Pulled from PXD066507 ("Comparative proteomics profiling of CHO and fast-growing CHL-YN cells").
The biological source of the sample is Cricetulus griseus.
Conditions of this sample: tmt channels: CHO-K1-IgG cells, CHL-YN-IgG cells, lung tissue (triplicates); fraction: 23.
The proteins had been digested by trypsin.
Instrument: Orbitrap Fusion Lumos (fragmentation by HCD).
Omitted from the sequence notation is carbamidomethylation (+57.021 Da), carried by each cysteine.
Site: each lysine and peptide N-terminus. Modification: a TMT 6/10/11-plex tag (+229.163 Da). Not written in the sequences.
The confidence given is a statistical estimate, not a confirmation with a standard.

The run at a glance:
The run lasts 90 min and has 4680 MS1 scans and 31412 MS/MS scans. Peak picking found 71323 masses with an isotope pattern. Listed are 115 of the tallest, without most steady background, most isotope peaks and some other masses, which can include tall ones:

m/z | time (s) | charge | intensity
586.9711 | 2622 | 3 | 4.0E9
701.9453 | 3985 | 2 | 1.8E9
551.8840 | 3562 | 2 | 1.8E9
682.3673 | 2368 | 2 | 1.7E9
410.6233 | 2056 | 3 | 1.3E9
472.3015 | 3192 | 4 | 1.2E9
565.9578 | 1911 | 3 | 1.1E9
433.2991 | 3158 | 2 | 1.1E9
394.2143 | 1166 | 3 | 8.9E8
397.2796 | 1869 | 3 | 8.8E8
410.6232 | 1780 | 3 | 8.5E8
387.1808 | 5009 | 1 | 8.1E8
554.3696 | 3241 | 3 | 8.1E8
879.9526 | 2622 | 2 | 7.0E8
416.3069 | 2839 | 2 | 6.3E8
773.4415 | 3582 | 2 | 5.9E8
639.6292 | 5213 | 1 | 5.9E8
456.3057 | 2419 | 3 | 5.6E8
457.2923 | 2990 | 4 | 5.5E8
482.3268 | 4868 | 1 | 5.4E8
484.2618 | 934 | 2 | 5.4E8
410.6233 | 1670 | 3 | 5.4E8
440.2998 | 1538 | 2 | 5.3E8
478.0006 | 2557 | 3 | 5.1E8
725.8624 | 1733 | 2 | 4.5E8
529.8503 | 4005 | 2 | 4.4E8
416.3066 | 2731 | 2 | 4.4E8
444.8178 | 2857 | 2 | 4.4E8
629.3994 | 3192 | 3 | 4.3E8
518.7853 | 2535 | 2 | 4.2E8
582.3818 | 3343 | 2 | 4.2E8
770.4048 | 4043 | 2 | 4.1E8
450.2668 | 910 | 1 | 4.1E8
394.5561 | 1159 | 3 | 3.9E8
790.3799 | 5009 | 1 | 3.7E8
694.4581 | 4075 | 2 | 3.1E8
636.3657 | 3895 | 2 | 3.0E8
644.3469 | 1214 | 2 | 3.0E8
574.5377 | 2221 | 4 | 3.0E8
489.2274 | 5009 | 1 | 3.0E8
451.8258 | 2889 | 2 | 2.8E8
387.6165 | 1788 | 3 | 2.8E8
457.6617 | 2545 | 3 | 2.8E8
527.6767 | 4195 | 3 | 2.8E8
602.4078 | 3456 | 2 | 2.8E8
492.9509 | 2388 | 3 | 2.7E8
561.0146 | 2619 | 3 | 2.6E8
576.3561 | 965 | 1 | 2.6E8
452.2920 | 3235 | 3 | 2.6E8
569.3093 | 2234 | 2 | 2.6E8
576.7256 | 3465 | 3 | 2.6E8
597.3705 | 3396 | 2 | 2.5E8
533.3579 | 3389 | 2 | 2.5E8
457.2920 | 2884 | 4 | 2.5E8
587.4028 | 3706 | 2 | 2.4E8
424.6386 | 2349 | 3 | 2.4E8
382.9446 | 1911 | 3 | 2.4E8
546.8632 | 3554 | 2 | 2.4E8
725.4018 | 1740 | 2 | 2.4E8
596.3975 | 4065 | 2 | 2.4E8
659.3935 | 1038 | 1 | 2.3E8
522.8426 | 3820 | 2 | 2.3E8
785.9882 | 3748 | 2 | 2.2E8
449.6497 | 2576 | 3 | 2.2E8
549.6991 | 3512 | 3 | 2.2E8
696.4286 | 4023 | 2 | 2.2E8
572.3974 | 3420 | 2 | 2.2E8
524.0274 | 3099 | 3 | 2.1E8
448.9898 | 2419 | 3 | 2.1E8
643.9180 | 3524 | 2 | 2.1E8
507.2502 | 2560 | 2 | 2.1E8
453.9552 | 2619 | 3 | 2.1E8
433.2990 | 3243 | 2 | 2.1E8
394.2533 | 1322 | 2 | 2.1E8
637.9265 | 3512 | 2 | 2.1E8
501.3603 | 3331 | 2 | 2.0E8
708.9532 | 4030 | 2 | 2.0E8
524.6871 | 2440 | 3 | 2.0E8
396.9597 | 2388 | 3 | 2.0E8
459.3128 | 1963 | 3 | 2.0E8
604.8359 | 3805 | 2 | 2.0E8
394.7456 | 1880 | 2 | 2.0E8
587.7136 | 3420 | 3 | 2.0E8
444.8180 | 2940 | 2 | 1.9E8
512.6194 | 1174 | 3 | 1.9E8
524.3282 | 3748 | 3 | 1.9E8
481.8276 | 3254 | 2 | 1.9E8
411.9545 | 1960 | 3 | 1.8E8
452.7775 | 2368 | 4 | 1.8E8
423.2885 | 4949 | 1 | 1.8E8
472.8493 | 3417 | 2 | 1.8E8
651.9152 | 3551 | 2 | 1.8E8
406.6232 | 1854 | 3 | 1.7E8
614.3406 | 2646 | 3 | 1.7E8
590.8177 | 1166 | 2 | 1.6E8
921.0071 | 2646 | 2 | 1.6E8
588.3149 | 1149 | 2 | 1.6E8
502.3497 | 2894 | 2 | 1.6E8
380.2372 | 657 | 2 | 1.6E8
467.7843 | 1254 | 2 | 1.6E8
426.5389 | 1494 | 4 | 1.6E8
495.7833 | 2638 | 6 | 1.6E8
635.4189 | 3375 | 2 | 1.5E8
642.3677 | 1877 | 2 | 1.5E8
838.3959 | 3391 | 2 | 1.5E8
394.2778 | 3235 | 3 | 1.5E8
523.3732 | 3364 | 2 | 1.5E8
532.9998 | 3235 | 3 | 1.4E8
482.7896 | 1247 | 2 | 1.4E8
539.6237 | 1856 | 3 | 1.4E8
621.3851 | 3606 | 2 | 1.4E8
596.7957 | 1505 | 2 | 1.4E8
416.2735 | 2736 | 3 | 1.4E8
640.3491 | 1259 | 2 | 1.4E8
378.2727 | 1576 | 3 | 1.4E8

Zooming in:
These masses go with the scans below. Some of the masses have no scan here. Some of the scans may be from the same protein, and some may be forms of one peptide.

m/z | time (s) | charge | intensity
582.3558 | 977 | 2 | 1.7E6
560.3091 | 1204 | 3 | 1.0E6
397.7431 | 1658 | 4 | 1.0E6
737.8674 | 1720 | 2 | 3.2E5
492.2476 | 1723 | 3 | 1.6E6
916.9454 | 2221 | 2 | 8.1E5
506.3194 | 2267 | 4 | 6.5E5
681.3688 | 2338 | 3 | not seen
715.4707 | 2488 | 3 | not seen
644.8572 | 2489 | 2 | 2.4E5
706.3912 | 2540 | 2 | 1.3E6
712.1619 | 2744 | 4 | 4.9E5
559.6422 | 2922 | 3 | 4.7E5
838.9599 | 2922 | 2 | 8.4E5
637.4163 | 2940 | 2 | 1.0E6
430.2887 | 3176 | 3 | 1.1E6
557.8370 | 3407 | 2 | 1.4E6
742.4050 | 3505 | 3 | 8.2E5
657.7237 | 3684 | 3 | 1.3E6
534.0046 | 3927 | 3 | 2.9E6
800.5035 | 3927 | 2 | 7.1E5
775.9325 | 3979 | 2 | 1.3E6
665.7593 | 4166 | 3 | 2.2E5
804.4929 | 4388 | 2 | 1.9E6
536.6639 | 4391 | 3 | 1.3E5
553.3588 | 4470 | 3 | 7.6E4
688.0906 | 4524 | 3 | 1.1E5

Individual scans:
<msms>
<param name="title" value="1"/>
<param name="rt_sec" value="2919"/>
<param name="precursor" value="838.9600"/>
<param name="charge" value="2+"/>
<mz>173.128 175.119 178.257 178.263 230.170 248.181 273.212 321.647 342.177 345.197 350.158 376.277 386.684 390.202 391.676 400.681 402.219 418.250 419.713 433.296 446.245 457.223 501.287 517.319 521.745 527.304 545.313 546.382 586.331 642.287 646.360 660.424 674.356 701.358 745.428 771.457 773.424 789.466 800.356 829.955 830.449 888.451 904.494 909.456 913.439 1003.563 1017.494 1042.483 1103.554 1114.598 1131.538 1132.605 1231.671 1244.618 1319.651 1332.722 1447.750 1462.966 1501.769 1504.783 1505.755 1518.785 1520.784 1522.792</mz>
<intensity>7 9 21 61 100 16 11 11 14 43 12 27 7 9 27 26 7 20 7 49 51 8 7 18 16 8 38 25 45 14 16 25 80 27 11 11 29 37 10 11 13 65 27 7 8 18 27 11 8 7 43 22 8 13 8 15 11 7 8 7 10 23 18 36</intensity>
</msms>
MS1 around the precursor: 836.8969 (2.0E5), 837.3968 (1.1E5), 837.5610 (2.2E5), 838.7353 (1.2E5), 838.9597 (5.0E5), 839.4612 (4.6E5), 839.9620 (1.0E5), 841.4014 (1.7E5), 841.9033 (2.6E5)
Peaks accounted for: y1 (376.277), y2 (433.296), y3 (546.382), y4 (660.424), y5 (789.466), y6 (904.494), y7 (1003.563), y8 (1132.605), y9 (1231.671), y10 (1332.722), b1 (345.197), b2 (446.245), b3 (545.313), b4 (674.356), b5 (773.424), b6 (888.451), b7 (1017.494), b8 (1131.538), b9 (1244.618), y5-H2O (771.457), y8-H2O (1114.598), b3-H2O (527.304), a2 (418.250), a3 (517.319), a4 (646.360), a5 (745.428), precursor-H2O²⁺ (829.955), precursor-NH3²⁺ (830.449), tag ion (230.170)
Interpretation: DTVEVDENLGK, 0.99
From: ATP-dependent RNA helicase (Ddx51, A0A3L7HMZ7)

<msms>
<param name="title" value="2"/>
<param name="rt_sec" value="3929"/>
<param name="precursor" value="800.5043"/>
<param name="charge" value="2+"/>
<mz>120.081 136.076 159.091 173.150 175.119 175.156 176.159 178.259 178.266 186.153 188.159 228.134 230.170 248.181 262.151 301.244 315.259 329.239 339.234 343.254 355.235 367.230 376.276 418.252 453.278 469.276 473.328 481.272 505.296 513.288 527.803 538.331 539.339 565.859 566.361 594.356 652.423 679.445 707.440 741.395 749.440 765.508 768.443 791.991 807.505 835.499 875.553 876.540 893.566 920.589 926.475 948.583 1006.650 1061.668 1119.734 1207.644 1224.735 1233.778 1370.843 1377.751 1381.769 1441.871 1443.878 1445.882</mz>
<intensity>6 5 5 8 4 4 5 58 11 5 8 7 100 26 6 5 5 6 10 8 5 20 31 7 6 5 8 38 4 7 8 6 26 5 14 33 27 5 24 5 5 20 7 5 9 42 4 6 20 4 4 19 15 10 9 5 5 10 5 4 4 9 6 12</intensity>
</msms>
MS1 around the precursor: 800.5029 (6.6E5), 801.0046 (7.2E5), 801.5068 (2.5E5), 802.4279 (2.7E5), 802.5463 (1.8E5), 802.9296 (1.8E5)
Peaks accounted for: y1 (376.276), y2 (539.339), y3 (652.423), y4 (765.508), y5 (893.566), y6 (1006.650), y7 (1119.734), y8 (1233.778), b1 (367.230), b2 (481.272), b3 (594.356), b4 (707.440), b5 (835.499), b5²⁺ (418.252), b6 (948.583), b7 (1061.668), b8 (1224.735), y5-NH3 (876.540), a1 (339.234), a2 (453.278), a3 (566.361), a4 (679.445), a5 (807.505), a6 (920.589), precursor-NH3²⁺ (791.991), internal NL (228.134), internal LLQ (355.235), internal NLLQ (469.276), imm Y (136.076), tag ion (230.170)
Interpretation: HNLLQILYK, 0.99
From: Ran GTPase-activating protein 1 (Rangap1, A0A9J7FLS2)

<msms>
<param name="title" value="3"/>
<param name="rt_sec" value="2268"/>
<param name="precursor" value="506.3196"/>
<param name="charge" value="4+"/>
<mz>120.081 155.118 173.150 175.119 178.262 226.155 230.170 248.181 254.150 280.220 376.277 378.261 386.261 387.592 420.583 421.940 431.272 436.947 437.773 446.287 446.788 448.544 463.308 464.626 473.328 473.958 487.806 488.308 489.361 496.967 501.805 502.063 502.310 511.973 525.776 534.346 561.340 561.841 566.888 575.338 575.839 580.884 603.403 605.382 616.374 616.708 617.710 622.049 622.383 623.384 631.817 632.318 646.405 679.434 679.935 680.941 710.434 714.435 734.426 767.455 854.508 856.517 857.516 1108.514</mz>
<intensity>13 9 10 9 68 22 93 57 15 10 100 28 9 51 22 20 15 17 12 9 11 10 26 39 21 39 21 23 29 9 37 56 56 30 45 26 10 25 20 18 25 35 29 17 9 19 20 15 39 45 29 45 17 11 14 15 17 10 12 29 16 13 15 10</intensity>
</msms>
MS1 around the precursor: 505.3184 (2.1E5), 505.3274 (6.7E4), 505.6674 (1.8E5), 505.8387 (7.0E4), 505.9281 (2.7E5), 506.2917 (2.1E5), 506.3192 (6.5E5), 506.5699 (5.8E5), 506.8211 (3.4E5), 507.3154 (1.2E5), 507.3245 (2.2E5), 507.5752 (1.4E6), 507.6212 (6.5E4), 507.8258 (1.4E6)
Peaks accounted for: y1 (376.277), y2 (489.361), y3 (603.403), b4²⁺ (580.884), b4³⁺ (387.592), b5²⁺ (646.405), b5³⁺ (431.272), b6²⁺ (710.434), b6³⁺ (473.958), b7²⁺ (767.455), b7³⁺ (511.973), y4-NH3 (714.435), precursor-NH3⁴⁺ (502.063), tag ion (230.170), precursor-NH3⁴⁺ 13C (502.310)
Interpretation: KKSEMQNLK, 0.98
From: E3 ubiquitin/ISG15 ligase TRIM25 (Trim25, A0A8C2M594)

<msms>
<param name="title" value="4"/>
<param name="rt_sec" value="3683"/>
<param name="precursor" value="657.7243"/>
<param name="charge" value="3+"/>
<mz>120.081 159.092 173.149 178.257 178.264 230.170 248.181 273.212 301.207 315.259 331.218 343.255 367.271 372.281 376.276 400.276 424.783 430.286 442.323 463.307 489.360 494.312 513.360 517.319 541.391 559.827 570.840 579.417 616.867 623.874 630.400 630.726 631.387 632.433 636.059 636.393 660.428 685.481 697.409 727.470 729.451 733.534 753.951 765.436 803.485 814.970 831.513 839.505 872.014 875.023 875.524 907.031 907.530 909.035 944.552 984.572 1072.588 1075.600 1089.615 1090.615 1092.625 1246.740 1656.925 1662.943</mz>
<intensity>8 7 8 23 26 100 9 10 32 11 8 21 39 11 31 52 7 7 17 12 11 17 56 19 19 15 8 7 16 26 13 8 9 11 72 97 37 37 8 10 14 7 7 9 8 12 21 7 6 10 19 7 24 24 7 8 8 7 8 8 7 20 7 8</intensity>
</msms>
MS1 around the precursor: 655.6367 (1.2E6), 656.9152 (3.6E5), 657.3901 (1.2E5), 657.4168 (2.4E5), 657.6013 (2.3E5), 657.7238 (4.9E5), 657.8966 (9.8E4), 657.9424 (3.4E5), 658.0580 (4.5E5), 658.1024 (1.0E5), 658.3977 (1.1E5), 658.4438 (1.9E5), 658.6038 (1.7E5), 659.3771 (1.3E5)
Peaks accounted for: y1 (376.276), y2 (463.307), y6 (831.513), y7²⁺ (494.312), y12²⁺ (765.436), y13²⁺ (814.970), b1 (343.255), b2 (442.323), b3 (541.391), b4 (727.470), b7 (984.572), b8²⁺ (570.840), y4-NH3 (630.400), a1 (315.259), imm W (159.092), tag ion (230.170)
Interpretation: LVVWAADRPSALSK, 0.90
From: Methylcrotonoyl-CoA carboxylase subunit alpha, mitochondrial (Mccc1, A0A9J7F194)

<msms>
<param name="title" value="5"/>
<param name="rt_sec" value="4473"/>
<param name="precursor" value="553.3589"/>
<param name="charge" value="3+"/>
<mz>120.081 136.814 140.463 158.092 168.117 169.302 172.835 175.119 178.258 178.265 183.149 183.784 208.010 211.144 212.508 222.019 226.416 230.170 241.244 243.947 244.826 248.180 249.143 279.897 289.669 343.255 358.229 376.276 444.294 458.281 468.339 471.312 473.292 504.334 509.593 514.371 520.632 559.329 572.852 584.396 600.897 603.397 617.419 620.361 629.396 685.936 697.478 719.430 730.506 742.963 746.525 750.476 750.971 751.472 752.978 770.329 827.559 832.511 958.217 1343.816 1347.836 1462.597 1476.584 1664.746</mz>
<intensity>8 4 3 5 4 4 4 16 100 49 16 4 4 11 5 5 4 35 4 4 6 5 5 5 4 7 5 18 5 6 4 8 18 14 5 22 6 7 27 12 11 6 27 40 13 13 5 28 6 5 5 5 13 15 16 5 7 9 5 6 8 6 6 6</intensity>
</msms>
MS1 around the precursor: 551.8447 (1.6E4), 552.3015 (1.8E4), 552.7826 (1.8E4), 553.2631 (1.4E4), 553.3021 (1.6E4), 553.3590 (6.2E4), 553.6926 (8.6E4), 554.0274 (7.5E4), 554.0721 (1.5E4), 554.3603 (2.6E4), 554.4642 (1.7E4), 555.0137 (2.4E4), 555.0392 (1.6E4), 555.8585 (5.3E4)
Peaks accounted for: y1 (175.119), y4 (514.371), y5 (629.396), y8²⁺ (600.897), b1 (343.255), b2 (458.281), b3 (559.329), b6²⁺ (572.852), b8²⁺ (685.936), y1-NH3 (158.092), tag ion (230.170)
Interpretation: IDTLKDLLLR, 0.95
From: Syntaxin-8 (Stx8, A0A9J7GCN9)
Likely interfering peptide: TAAFVLPILQK, 3+, precursor 553.69. Ions: y1 (376.276), b3 (473.292), y2 (504.334), y3 (617.419), b4 (620.361), b5 (719.430), y4 (730.506), y5 (827.559), b6 (832.511)

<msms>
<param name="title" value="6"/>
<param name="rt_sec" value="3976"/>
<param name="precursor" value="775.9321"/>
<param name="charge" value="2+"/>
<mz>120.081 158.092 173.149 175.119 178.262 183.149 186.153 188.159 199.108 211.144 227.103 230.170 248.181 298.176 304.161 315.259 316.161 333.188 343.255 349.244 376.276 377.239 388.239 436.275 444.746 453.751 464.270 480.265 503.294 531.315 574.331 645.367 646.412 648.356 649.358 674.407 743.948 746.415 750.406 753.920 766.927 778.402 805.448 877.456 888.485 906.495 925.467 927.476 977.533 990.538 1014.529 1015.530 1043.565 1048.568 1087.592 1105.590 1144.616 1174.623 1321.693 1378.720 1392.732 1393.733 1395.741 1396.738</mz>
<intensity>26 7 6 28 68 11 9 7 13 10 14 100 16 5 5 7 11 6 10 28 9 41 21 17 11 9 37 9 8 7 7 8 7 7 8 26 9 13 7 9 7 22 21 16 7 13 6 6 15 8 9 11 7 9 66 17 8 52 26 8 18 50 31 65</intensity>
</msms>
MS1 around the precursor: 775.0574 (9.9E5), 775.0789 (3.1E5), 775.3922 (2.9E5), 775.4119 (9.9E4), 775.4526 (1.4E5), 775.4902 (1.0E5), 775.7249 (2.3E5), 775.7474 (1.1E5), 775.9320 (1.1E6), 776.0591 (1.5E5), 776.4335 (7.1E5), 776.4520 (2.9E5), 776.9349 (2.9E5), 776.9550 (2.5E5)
Peaks accounted for: y1 (175.119), y3 (333.188), y5 (503.294), y6 (574.331), y7 (645.367), y8 (746.415), y9 (877.456), y10 (990.538), y11 (1087.592), y12 (1174.623), b1 (377.239), b2 (464.270), b4 (674.407), b5 (805.448), b6 (906.495), b7 (977.533), b8 (1048.568), b9 (1105.590), y1-NH3 (158.092), y3-NH3 (316.161), b6-H2O (888.485), a1 (349.244), a2 (436.275), a4 (646.412), precursor-H2O²⁺ (766.927), internal PL-CO (183.149), internal PL (211.144), internal SPL (298.176), imm F (120.081), tag ion (230.170)
Interpretation: FSPLMTAAGLGTR, 0.99
From: Pyridoxal-dependent decarboxylase domain-containing protein 1 (H671_1g2072, A0A061IPF9)

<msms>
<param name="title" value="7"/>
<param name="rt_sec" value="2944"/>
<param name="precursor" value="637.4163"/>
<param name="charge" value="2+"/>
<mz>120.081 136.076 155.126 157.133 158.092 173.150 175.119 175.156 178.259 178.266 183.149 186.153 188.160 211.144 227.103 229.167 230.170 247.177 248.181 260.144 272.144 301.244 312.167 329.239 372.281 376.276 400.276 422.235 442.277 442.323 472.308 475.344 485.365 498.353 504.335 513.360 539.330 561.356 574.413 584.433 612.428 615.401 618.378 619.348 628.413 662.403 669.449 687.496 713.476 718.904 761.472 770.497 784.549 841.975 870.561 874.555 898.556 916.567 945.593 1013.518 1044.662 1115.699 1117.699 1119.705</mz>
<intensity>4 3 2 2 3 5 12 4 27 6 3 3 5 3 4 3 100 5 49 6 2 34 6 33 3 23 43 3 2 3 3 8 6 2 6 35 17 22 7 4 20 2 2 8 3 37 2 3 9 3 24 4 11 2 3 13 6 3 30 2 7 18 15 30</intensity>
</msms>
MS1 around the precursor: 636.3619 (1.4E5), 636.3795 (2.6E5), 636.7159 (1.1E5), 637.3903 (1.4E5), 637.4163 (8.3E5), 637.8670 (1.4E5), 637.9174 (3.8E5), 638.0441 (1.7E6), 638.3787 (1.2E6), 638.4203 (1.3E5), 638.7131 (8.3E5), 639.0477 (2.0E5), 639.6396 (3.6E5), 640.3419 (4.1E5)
Peaks accounted for: y1 (376.276), y2 (504.335), y3 (561.356), y4 (662.403), y5 (761.472), y6 (874.555), y7 (945.593), b1 (329.239), b2 (400.276), b3 (513.360), b4 (612.428), b5 (713.476), b6 (770.497), b7 (898.556), a1 (301.244), a2 (372.281), a3 (485.365), a4 (584.433), a7 (870.561), precursor-H2O²⁺ (628.413), tag ion (230.170)
Interpretation: VALVTGQK, 0.99
From: ATP-dependent RNA helicase (Ddx51, A0A3L7HMZ7)

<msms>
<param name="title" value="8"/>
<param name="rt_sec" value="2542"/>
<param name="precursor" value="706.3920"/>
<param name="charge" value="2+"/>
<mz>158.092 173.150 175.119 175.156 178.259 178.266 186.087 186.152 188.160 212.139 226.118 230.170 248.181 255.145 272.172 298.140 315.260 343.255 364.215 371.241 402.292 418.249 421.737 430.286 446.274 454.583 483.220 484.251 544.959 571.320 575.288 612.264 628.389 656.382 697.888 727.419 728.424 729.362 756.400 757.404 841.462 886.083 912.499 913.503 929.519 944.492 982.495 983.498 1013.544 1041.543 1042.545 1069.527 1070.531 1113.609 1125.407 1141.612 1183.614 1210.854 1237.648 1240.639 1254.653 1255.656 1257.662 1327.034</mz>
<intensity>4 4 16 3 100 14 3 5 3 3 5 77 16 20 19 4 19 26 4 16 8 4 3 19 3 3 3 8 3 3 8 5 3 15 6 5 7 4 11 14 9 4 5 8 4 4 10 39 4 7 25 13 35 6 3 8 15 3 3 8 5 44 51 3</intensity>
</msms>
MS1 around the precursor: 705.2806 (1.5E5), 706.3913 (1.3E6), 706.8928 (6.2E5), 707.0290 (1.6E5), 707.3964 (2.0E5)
Peaks accounted for: y1 (175.119), y2 (272.172), y3 (371.241), y5 (571.320), y7 (756.400), y9 (982.495), y10 (1069.527), b1 (343.255), b2 (430.286), b4 (656.382), b5 (727.419), b6 (841.462), b7 (912.499), b8 (1041.543), y1-NH3 (158.092), y2-NH3 (255.145), a1 (315.260), a2 (402.292), a4 (628.389), a8 (1013.544), internal PEA (298.140), internal PEANA (483.220), internal PEANAE (612.264), tag ion (230.170)
Interpretation: LSPEANAEVPR, 0.99
From: E3 ubiquitin-protein ligase NEURL3 (Neurl3, G3H1S1)

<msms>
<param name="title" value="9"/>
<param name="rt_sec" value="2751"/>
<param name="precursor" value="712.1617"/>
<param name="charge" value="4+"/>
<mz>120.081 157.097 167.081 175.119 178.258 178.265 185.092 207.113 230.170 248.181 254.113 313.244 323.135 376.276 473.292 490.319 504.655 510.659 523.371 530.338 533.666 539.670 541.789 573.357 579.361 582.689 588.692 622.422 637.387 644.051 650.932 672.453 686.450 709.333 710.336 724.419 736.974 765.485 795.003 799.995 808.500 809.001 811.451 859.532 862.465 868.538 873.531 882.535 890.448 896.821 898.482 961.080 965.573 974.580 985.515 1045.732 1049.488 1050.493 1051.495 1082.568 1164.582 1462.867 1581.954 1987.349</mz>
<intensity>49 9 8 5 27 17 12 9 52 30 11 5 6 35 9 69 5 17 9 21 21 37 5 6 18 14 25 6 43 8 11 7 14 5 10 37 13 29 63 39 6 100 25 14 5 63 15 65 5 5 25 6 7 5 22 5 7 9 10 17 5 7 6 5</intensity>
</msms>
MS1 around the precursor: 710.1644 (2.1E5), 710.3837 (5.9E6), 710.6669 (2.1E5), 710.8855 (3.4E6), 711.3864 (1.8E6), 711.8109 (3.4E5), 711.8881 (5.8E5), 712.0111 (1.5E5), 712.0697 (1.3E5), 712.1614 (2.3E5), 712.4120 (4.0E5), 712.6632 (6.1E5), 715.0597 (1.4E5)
Peaks accounted for: y1 (376.276), y2 (490.319), y3 (637.387), y4 (724.419), y5 (811.451), y6 (898.482), y7 (985.515), y8 (1082.568), y8²⁺ (541.789), b3 (1045.732), b3²⁺ (523.371), b5²⁺ (622.422), b6²⁺ (650.932), b7²⁺ (686.450), b8²⁺ (736.974), b9²⁺ (765.485), b9³⁺ (510.659), b10²⁺ (809.001), b10³⁺ (539.670), b11²⁺ (882.535), b11³⁺ (588.692), b13²⁺ (974.580), y2-NH3 (473.292), b10-H2O²⁺ (799.995), b11-H2O²⁺ (873.531), b13-H2O²⁺ (965.573), internal PS-CO (157.097), internal PS-H2O (167.081), internal PS (185.092), imm F (120.081), tag ion (230.170)
Interpretation: TKKPTGATGSFPSSSSFNK, 0.99
From: E3 ubiquitin/ISG15 ligase TRIM25 (Trim25, A0A8C2M594)

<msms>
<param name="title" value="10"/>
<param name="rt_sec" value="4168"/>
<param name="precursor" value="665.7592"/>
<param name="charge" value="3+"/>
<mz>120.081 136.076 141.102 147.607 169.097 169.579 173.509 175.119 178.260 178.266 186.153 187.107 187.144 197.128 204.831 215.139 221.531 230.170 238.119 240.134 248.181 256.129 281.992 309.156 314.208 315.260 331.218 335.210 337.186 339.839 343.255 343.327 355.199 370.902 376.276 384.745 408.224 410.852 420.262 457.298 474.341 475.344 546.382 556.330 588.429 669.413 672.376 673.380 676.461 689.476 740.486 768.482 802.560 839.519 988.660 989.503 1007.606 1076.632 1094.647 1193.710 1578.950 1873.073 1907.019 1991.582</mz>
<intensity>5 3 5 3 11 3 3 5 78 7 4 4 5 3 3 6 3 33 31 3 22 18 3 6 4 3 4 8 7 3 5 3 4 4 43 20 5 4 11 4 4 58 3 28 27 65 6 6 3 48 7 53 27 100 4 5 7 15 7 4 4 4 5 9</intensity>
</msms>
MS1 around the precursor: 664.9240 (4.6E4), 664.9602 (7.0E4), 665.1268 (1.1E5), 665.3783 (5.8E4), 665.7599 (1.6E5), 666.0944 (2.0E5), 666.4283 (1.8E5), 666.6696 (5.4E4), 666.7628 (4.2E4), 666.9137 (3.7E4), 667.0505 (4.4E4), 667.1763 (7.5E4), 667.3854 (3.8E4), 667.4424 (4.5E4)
Peaks accounted for: y1 (376.276), y2 (475.344), y3 (588.429), y4 (689.476), y5 (802.560), y7 (988.660), b4 (556.330), b5 (669.413), b6 (768.482), b7 (839.519), b9 (1007.606), b10 (1094.647), b11 (1193.710), b10-H2O (1076.632), a3 (457.298), a6 (740.486), internal AP-CO (141.102), internal AP (169.097), internal SV (187.107), internal IT-CO (187.144), internal IT-H2O (197.128), internal IT (215.139), internal PAS-H2O (238.119), internal APA (240.134), internal PAS (256.129), internal VIT (314.208), internal PASV (355.199), tag ion (230.170)
Interpretation: GPTALVAPASVITIVK, 0.99
From: Transcription factor MafF isoform X1 (Maff, A0A9J7K400)

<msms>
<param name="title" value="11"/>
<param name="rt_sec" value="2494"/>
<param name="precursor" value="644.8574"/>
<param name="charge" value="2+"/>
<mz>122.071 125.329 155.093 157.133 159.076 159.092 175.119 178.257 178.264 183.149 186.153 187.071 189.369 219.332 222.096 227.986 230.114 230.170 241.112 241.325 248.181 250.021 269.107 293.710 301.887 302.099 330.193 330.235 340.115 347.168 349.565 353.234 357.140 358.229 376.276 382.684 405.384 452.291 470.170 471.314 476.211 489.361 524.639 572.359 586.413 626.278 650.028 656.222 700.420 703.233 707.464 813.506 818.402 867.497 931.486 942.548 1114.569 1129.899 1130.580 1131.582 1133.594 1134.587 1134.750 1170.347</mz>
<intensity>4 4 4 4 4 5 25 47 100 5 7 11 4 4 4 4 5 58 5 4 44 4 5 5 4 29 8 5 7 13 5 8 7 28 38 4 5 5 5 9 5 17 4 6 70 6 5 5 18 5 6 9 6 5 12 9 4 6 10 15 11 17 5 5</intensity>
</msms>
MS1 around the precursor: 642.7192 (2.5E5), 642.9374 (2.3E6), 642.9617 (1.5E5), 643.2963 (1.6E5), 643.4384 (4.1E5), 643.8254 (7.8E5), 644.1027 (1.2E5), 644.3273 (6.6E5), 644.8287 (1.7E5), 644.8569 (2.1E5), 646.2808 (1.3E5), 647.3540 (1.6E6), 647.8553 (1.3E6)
Peaks accounted for: y1 (175.119), y3 (347.168), y4 (476.211), y7 (818.402), y8 (931.486), b1 (358.229), b2 (471.314), b3 (572.359), b4 (700.420), b5 (813.506), b6 (942.548), a1 (330.235), tag ion (230.170)
Interpretation: QITQLEGDR, 0.99
From: Syntaxin-8 (Stx8, A0A9J7GCN9)

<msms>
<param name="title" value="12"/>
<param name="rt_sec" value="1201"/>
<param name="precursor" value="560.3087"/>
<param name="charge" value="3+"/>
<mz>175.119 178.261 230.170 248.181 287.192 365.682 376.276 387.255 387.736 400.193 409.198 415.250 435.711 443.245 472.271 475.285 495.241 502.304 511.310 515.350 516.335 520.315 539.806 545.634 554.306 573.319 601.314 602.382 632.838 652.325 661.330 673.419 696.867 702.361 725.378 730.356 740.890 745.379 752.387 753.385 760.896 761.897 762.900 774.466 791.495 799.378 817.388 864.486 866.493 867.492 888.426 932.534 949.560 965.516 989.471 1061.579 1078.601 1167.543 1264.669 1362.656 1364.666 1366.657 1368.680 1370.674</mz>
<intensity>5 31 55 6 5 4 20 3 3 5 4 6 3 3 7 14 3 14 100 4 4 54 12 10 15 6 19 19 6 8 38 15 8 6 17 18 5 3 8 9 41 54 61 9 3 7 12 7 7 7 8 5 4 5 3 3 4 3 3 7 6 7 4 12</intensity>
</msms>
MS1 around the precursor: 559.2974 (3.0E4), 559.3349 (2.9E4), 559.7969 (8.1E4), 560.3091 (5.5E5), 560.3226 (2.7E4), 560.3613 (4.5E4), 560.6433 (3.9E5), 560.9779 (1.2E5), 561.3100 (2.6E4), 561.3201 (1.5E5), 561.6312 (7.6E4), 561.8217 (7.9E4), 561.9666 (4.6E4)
Peaks accounted for: y1 (376.276), y5 (791.495), y7 (949.560), y7²⁺ (475.285), y8 (1078.601), y8²⁺ (539.806), y10 (1264.669), y10²⁺ (632.838), y11²⁺ (696.867), b1 (287.192), b2 (415.250), b3 (472.271), b4 (601.314), b5 (730.356), b6 (817.388), b7 (888.426), b8 (989.471), b11²⁺ (652.325), y2-NH3 (515.350), y3-NH3 (602.382), y4-NH3 (673.419), y5-NH3 (774.466), y5-NH3²⁺ (387.736), y7-NH3 (932.534), y8-NH3 (1061.579), b6-H2O (799.378), a2 (387.255), a4 (573.319), a5 (702.361), precursor-H2O³⁺ (554.306), tag ion (230.170)
Interpretation: GQGEESATASRK, 0.99
From: Ran GTPase-activating protein 1 (Rangap1, A0A9J7FLS2)

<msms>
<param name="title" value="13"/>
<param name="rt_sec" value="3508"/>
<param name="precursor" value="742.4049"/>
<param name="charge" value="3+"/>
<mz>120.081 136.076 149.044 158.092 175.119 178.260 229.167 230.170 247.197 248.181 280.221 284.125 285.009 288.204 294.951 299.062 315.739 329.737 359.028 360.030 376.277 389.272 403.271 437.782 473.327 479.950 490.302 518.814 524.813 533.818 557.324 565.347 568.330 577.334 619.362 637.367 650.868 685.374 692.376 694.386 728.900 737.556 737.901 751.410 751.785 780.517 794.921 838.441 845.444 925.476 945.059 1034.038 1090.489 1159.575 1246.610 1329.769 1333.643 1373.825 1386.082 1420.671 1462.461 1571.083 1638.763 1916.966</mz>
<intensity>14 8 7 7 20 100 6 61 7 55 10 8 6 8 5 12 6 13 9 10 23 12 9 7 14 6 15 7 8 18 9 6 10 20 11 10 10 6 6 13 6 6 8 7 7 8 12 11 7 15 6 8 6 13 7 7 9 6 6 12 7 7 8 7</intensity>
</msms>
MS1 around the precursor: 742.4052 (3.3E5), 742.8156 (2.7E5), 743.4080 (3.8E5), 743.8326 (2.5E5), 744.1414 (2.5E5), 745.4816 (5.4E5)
Peaks accounted for: y1 (175.119), y5 (637.367), y6 (751.410), y7 (838.441), y8 (925.476), y10 (1159.575), y11 (1246.610), y12 (1333.643), y13 (1420.671), y15 (1638.763), b2²⁺ (329.737), b3²⁺ (403.271), b5²⁺ (490.302), b6²⁺ (533.818), b7²⁺ (577.334), b8²⁺ (650.868), b9²⁺ (694.386), b10²⁺ (737.901), b11²⁺ (794.921), b12²⁺ (845.444), y1-NH3 (158.092), y5-H2O (619.362), b4-H2O²⁺ (437.782), b6-H2O²⁺ (524.813), b7-H2O²⁺ (568.330), b9-H2O²⁺ (685.374), b10-H2O²⁺ (728.900), imm F (120.081), tag ion (230.170)
Interpretation: KAFSSSSFSSNTFLTR, 0.99
From: Ran GTPase-activating protein 1 (Rangap1, A0A9J7FLS2)

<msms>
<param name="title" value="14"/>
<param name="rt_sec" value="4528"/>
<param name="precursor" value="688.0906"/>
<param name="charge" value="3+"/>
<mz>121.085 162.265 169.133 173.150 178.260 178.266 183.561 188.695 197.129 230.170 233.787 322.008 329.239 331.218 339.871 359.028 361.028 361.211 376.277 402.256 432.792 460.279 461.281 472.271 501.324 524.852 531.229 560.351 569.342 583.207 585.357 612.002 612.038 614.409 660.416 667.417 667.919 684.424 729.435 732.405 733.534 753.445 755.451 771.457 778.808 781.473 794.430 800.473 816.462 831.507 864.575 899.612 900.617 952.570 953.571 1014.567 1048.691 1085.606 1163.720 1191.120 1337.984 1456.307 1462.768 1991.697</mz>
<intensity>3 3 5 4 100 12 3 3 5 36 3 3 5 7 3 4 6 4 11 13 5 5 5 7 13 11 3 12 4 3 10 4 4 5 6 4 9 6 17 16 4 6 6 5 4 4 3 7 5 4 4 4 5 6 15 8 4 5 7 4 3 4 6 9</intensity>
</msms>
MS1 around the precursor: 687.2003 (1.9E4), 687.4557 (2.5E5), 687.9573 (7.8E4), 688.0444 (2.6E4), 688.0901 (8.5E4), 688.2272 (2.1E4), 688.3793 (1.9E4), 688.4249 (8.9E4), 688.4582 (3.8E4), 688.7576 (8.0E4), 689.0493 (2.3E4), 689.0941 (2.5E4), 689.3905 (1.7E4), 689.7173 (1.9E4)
Peaks accounted for: y1 (376.277), y2 (733.534), y3 (864.575), y3²⁺ (432.792), y5 (1048.691), y5²⁺ (524.852), y6 (1163.720), y8²⁺ (667.417), y10²⁺ (781.473), b1 (331.218), b2 (402.256), b3 (501.324), b4 (614.409), b5 (729.435), b6 (800.473), b8 (1014.567), b9 (1085.606), tag ion (230.170)
Interpretation: TAVLDAVDALMKK, 0.99
From: Ran GTPase-activating protein 1 (Rangap1, A0A9J7FLS2)

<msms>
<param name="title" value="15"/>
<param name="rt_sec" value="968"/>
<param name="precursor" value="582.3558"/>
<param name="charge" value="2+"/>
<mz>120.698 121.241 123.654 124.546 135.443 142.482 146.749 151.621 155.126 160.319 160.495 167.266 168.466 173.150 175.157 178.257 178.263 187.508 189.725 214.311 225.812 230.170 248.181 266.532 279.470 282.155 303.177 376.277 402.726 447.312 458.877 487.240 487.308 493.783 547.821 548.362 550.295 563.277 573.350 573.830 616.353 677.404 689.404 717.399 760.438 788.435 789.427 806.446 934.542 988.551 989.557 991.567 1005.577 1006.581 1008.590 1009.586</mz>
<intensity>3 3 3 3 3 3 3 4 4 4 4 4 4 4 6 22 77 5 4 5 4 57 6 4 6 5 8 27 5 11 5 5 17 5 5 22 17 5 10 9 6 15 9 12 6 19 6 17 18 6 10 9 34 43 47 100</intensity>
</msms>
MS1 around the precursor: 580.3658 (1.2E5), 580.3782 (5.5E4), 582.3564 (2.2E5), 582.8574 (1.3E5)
Peaks accounted for: y1 (376.277), y2 (447.312), y3 (548.362), b4 (616.353), b5 (717.399), b6 (788.435), a5 (689.404), a6 (760.438), precursor-H2O²⁺ (573.350), tag ion (230.170)
Interpretation: TVEGTAK, 0.30; alternatively TVGETAK, 0.25; alternatively TSGLEAK, 0.10
From: Solute carrier family 8 (sodium/calcium exchanger), member 3 (Slc8a3, A0A8C2M3P2), if the peptide is right

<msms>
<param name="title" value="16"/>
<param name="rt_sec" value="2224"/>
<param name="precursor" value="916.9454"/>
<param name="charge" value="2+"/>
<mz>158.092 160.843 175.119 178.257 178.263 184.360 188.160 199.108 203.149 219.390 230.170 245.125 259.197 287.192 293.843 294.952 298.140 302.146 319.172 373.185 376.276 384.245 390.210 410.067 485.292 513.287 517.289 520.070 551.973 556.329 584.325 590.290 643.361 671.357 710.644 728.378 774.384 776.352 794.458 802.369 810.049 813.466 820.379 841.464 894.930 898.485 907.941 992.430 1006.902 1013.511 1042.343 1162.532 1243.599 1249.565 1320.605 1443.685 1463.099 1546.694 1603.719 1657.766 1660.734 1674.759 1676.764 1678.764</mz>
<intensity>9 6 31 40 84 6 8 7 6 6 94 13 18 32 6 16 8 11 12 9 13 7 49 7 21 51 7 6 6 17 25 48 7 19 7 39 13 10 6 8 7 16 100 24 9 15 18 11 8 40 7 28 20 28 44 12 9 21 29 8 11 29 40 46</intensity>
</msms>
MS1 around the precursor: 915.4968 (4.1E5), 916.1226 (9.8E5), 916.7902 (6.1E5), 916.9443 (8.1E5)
Peaks accounted for: y1 (175.119), y3 (319.172), y4 (390.210), y6 (590.290), y8 (820.379), y10 (992.430), y12 (1162.532), y13 (1249.565), y14 (1320.605), y16 (1546.694), b1 (287.192), b2 (384.245), b3 (513.287), b4 (584.325), b5 (671.357), b6 (728.378), b7 (841.464), b8 (898.485), b9 (1013.511), b11 (1243.599), b13 (1443.685), y1-NH3 (158.092), y2-NH3 (245.125), y3-NH3 (302.146), y4-NH3 (373.185), y8-H2O (802.369), a1 (259.197), a3 (485.292), a4 (556.329), a5 (643.361), a7 (813.466), precursor-H2O²⁺ (907.941), internal PEA (298.140), tag ion (230.170)
Interpretation: GPEASGLGDTEAEAGSR, 0.99
From: ATP-dependent RNA helicase (Ddx51, A0A3L7HMZ7)

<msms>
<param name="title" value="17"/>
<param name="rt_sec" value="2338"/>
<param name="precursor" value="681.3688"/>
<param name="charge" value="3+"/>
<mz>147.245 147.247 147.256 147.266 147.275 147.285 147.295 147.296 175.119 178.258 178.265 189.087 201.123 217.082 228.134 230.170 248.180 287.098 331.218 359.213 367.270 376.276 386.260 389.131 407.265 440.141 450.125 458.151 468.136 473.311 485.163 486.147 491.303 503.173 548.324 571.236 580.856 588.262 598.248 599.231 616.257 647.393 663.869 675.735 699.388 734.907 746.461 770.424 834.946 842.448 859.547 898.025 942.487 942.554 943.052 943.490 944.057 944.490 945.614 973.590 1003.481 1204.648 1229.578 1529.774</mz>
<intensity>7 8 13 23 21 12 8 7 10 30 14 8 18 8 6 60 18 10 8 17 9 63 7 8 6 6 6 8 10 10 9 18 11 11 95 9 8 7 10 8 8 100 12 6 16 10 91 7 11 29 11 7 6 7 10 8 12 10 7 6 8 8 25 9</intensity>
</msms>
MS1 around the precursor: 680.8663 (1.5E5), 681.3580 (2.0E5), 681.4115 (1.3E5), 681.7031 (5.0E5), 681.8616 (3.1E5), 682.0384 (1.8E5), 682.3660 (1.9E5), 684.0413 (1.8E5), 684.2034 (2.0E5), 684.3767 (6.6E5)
Peaks accounted for: y1 (175.119), y11 (1003.481), y13 (1229.578), y15²⁺ (842.448), b1 (359.213), b3²⁺ (407.265), b8²⁺ (663.869), b9²⁺ (699.388), b10²⁺ (734.907), b11²⁺ (770.424), b12²⁺ (834.946), a1 (331.218), tag ion (230.170)
Interpretation: EPKPESAEAAAEAAGR, 0.99
From: ATP-dependent RNA helicase (Ddx51, A0A3L7HMZ7)

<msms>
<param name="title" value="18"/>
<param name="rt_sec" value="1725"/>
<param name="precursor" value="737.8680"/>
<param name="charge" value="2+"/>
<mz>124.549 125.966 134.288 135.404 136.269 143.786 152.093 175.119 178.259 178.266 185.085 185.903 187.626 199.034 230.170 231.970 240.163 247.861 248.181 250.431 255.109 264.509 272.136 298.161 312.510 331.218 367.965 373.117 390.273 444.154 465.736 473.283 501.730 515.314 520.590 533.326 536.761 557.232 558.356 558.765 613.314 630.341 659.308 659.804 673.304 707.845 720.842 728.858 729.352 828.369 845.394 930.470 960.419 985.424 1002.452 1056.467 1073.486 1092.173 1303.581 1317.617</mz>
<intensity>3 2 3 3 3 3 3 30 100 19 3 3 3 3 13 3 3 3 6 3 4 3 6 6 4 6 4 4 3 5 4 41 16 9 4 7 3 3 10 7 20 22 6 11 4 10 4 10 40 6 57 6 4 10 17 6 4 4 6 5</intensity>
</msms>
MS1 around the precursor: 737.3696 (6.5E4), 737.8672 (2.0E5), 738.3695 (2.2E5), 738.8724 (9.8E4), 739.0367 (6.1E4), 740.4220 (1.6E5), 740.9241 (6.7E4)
Peaks accounted for: y1 (175.119), y4 (473.283), y7 (845.394), y8 (960.419), y9²⁺ (558.765), b2 (515.314), b3 (630.341), b6 (1002.452), b6²⁺ (501.730), b7 (1073.486), y2-NH3 (272.136), y7-NH3 (828.369), b3-NH3 (613.314), b6-NH3 (985.424), b7-NH3 (1056.467), a1 (331.218), precursor-H2O²⁺ (728.858), precursor-NH3²⁺ (729.352), internal DPC (373.117), internal PCDA (444.154), tag ion (230.170)
Interpretation: ERDPCDALNR, 0.99
From: Pyridoxal-dependent decarboxylase domain-containing protein 1 (H671_1g2072, A0A061IPF9)

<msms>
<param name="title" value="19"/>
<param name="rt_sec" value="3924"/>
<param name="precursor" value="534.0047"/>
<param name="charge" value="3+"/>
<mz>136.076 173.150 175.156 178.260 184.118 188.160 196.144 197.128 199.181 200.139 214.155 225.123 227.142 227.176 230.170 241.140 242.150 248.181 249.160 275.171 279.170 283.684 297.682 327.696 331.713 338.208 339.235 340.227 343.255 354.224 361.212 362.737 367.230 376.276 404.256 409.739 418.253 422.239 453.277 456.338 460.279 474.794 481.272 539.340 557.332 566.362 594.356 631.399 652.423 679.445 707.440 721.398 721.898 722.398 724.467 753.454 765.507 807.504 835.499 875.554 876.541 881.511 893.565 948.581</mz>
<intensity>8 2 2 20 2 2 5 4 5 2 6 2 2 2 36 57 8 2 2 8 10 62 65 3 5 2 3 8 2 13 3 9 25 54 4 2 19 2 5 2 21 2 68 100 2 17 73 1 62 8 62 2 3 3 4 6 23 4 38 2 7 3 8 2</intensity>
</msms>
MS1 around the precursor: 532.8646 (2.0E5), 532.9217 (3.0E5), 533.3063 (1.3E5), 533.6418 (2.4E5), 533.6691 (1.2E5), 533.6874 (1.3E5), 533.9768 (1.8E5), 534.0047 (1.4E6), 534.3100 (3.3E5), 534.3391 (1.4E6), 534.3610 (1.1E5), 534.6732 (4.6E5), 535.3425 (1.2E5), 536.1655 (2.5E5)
Same neutral mass as scan 2, at another charge and at about the same time. Shared peaks include scan 2's b5, b5²⁺, b6, y1, y2, y3, y4 and y5.
Peaks accounted for: y1 (376.276), y2 (539.340), y3 (652.423), y4 (765.507), y5 (893.565), b1 (367.230), b1²⁺ (184.118), b2 (481.272), b2²⁺ (241.140), b3 (594.356), b3²⁺ (297.682), b4 (707.440), b4²⁺ (354.224), b5 (835.499), b5²⁺ (418.253), b6 (948.581), b6²⁺ (474.794), y5-NH3 (876.541), b5-NH3²⁺ (409.739), a1 (339.235), a2 (453.277), a3 (566.362), a4 (679.445), a5 (807.504), internal LL-CO (199.181), internal LQ-CO (214.155), internal LL (227.176), internal LQ (242.150), imm Y (136.076), tag ion (230.170)
Interpretation: HNLLQILYK, 0.99
From: Ran GTPase-activating protein 1 (Rangap1, A0A9J7FLS2)

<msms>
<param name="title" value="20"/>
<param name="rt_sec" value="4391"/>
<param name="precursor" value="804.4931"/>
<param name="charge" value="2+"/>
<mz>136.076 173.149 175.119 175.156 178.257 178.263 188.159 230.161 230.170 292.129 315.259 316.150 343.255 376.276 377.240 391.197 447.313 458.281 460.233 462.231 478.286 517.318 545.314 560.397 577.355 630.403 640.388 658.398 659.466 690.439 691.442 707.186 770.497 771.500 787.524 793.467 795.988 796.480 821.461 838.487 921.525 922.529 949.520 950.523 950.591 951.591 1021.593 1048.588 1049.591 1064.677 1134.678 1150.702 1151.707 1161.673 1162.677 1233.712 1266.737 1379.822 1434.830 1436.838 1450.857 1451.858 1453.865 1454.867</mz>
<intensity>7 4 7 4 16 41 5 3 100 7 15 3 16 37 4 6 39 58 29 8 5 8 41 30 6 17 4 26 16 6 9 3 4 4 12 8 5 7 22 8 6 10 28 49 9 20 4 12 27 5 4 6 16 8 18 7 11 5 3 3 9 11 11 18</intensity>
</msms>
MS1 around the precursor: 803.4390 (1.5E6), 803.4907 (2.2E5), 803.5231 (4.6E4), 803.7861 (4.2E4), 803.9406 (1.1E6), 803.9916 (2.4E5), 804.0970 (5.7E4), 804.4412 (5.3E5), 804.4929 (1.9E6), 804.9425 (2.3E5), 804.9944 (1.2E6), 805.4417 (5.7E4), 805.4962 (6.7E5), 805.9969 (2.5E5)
Peaks accounted for: y1 (376.276), y2 (447.313), y3 (560.397), y4 (659.466), y5 (787.524), y6 (950.591), y8 (1150.702), b1 (343.255), b2 (458.281), b3 (545.314), b4 (658.398), b5 (821.461), b6 (949.520), b7 (1048.588), b8 (1161.673), y5-NH3 (770.497), b4-H2O (640.388), a1 (315.259), a3 (517.318), a4 (630.403), a5 (793.467), a6 (921.525), internal YQ (292.129), internal DSI (316.150), internal YQV (391.197), imm Y (136.076), tag ion (230.170)
Interpretation: LDSIYQVLAK, 0.99
From: E3 ubiquitin/ISG15 ligase TRIM25 (Trim25, A0A8C2M594)

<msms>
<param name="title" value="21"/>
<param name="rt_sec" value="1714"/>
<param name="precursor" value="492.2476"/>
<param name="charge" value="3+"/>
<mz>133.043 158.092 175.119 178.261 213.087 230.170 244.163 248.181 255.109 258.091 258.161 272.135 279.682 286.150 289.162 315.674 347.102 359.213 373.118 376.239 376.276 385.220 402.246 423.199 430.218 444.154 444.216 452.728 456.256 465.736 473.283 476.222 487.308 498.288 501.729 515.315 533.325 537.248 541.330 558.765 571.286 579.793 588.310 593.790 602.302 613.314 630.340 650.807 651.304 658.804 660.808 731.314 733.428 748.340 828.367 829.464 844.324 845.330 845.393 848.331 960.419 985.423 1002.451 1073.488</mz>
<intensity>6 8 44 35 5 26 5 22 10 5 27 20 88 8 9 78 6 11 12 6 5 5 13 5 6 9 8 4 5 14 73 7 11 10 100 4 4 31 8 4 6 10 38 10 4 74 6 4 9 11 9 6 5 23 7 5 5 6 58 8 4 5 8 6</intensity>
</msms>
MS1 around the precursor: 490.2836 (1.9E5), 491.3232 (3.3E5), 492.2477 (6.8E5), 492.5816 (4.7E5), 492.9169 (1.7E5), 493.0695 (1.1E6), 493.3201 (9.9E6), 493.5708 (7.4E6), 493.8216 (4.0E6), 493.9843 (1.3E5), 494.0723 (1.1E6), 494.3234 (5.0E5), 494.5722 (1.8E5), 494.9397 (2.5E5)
The same neutral mass as scan 18, in a different charge state and at about the same time. Shared peaks include that scan's b6, b6²⁺, b7, y1, y4, y7, y8 and y9²⁺.
Peaks accounted for: y1 (175.119), y2 (289.162), y3 (402.246), y4 (473.283), y5 (588.310), y6 (748.340), y7 (845.393), y7²⁺ (423.199), y8 (960.419), y9²⁺ (558.765), b1 (359.213), b2 (515.315), b2²⁺ (258.161), b3 (630.340), b3²⁺ (315.674), b5²⁺ (444.216), b6 (1002.451), b6²⁺ (501.729), b7 (1073.488), b7²⁺ (537.248), b8²⁺ (593.790), b9²⁺ (650.807), y1-NH3 (158.092), y2-NH3 (272.135), y3-NH3 (385.220), y4-NH3 (456.256), y5-NH3 (571.286), y6-NH3 (731.314), y7-NH3 (828.367), b2-NH3 (498.288), b3-NH3 (613.314), b6-NH3 (985.423), internal DP (213.087), internal PC (258.091), internal CDA (347.102), internal DPC (373.118), internal PCDA (444.154), imm C(cam) (133.043), tag ion (230.170)
Interpretation: ERDPCDALNR, 0.99
From: Pyridoxal-dependent decarboxylase domain-containing protein 1 (H671_1g2072, A0A061IPF9)

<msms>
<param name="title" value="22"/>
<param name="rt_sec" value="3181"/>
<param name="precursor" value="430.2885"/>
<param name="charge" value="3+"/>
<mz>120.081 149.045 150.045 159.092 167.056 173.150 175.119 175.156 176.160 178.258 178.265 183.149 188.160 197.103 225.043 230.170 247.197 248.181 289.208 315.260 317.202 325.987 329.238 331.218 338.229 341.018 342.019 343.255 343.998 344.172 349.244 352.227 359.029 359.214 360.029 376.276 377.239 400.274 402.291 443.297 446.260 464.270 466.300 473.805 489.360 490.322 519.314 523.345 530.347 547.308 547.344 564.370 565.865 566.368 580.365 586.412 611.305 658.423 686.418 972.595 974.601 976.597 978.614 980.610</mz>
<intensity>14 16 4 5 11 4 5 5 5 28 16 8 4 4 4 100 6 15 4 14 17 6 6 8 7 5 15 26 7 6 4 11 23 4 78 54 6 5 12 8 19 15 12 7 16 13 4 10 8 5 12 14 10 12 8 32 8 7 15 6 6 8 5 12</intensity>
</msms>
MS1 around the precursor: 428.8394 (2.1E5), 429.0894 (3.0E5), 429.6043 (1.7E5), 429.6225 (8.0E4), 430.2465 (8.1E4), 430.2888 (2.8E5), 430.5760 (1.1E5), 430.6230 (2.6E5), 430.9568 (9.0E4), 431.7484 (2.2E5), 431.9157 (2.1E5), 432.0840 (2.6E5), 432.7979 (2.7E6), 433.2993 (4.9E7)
Peaks accounted for: y1 (376.276), y2 (489.360), y3 (586.412), y5²⁺ (400.274), y6²⁺ (473.805), b1 (343.255), b2 (490.322), b3 (547.344), b4²⁺ (352.227), b4-NH3 (686.418), a1 (315.260), imm F (120.081), tag ion (230.170)
Interpretation: LFGRPIK, 0.99
From: RNA-binding protein 7 (Rbm7, A0A3L7HSQ5)

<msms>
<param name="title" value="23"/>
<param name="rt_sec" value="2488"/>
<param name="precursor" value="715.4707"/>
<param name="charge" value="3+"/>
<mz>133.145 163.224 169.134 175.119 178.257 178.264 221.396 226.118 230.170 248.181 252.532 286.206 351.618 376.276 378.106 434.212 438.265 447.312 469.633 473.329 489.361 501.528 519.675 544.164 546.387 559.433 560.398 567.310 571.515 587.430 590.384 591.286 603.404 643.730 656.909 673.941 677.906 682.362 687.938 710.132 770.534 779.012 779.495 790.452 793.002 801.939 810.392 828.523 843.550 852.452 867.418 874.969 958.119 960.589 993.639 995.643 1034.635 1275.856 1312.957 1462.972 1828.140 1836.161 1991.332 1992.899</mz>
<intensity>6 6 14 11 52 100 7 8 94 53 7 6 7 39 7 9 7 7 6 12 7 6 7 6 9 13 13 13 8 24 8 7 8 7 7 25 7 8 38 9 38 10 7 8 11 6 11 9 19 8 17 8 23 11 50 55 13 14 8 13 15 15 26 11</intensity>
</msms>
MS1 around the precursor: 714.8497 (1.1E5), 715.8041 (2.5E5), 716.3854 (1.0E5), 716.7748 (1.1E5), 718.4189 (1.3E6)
Peaks accounted for: y1 (376.276), y2 (489.361), y3 (560.398), y5 (770.534), y11²⁺ (779.495), b1 (587.430), b5 (960.589), b7²⁺ (687.938), b9²⁺ (793.002), b10²⁺ (828.523), a1 (559.433), tag ion (230.170)
Interpretation: KSSAQGKPLALK, 0.99
From: Ran GTPase-activating protein 1 (Rangap1, A0A9J7FLS2)

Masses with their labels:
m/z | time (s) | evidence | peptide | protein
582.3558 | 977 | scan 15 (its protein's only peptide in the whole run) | TVEGTAK (only a guess) | Slc8a3, if the peptide is right (rests on one peptide)
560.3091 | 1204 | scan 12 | GQGEESATASRK | Rangap1
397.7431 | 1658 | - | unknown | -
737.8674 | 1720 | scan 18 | ERDPCDALNR | Pyridoxal-dependent decarboxylase domain-containing protein 1 (A0A061IPF9)
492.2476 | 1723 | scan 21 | ERDPCDALNR | Pyridoxal-dependent decarboxylase domain-containing protein 1 (A0A061IPF9)
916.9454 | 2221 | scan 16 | GPEASGLGDTEAEAGSR | Ddx51
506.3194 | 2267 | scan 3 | KKSEMQNLK | Trim25
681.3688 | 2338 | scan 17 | EPKPESAEAAAEAAGR | Ddx51
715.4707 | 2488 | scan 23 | KSSAQGKPLALK | Rangap1
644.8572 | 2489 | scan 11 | QITQLEGDR | Stx8
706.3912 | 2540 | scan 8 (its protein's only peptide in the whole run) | LSPEANAEVPR | Neurl3 (rests on one peptide)
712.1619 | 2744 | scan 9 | TKKPTGATGSFPSSSSFNK | Trim25
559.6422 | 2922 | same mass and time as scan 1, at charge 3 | DTVEVDENLGK | Ddx51
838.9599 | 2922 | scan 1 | DTVEVDENLGK | Ddx51
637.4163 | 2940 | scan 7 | VALVTGQK | Ddx51
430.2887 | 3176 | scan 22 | LFGRPIK | Rbm7
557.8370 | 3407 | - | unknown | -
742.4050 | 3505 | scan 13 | KAFSSSSFSSNTFLTR | Rangap1
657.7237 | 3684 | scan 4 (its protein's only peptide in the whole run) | LVVWAADRPSALSK | Mccc1 (rests on one peptide)
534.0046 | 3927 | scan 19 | HNLLQILYK | Rangap1
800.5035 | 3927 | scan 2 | HNLLQILYK | Rangap1
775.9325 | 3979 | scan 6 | FSPLMTAAGLGTR | Pyridoxal-dependent decarboxylase domain-containing protein 1 (A0A061IPF9)
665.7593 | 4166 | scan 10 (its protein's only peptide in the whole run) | GPTALVAPASVITIVK | Maff (rests on one peptide)
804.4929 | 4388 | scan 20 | LDSIYQVLAK | Trim25
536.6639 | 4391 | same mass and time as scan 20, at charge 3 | LDSIYQVLAK | Trim25
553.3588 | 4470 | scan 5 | IDTLKDLLLR | Stx8
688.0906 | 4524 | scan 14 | TAVLDAVDALMKK | Rangap1

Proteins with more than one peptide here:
- Scans 1, 7, 16 and 17: 4 peptides of ATP-dependent RNA helicase (Ddx51, A0A3L7HMZ7). These scans cover residues 11-27, 46-61, 282-289 and 433-443 of its 637 residues.
- Scans 2, 12, 13, 14, 19 and 23: 5 peptides of Ran GTPase-activating protein 1 (Rangap1, A0A9J7FLS2). These scans cover residues 172-183, 401-412, 487-514 and 577-585 of its 586 residues.
- Scans 3, 9 and 20: 3 peptides of E3 ubiquitin/ISG15 ligase TRIM25 (Trim25, A0A8C2M594). These scans cover residues 270-288 and 388-406 of its 635 residues.
- Scans 5 and 11: 2 peptides of Syntaxin-8 (Stx8, A0A9J7GCN9). These scans cover residues 55-64 and 70-78 of its 236 residues.
- Scans 6, 18 and 21: 2 peptides of Pyridoxal-dependent decarboxylase domain-containing protein 1 (H671_1g2072, A0A061IPF9). These scans cover residues 421-430 and 459-471 of its 805 residues.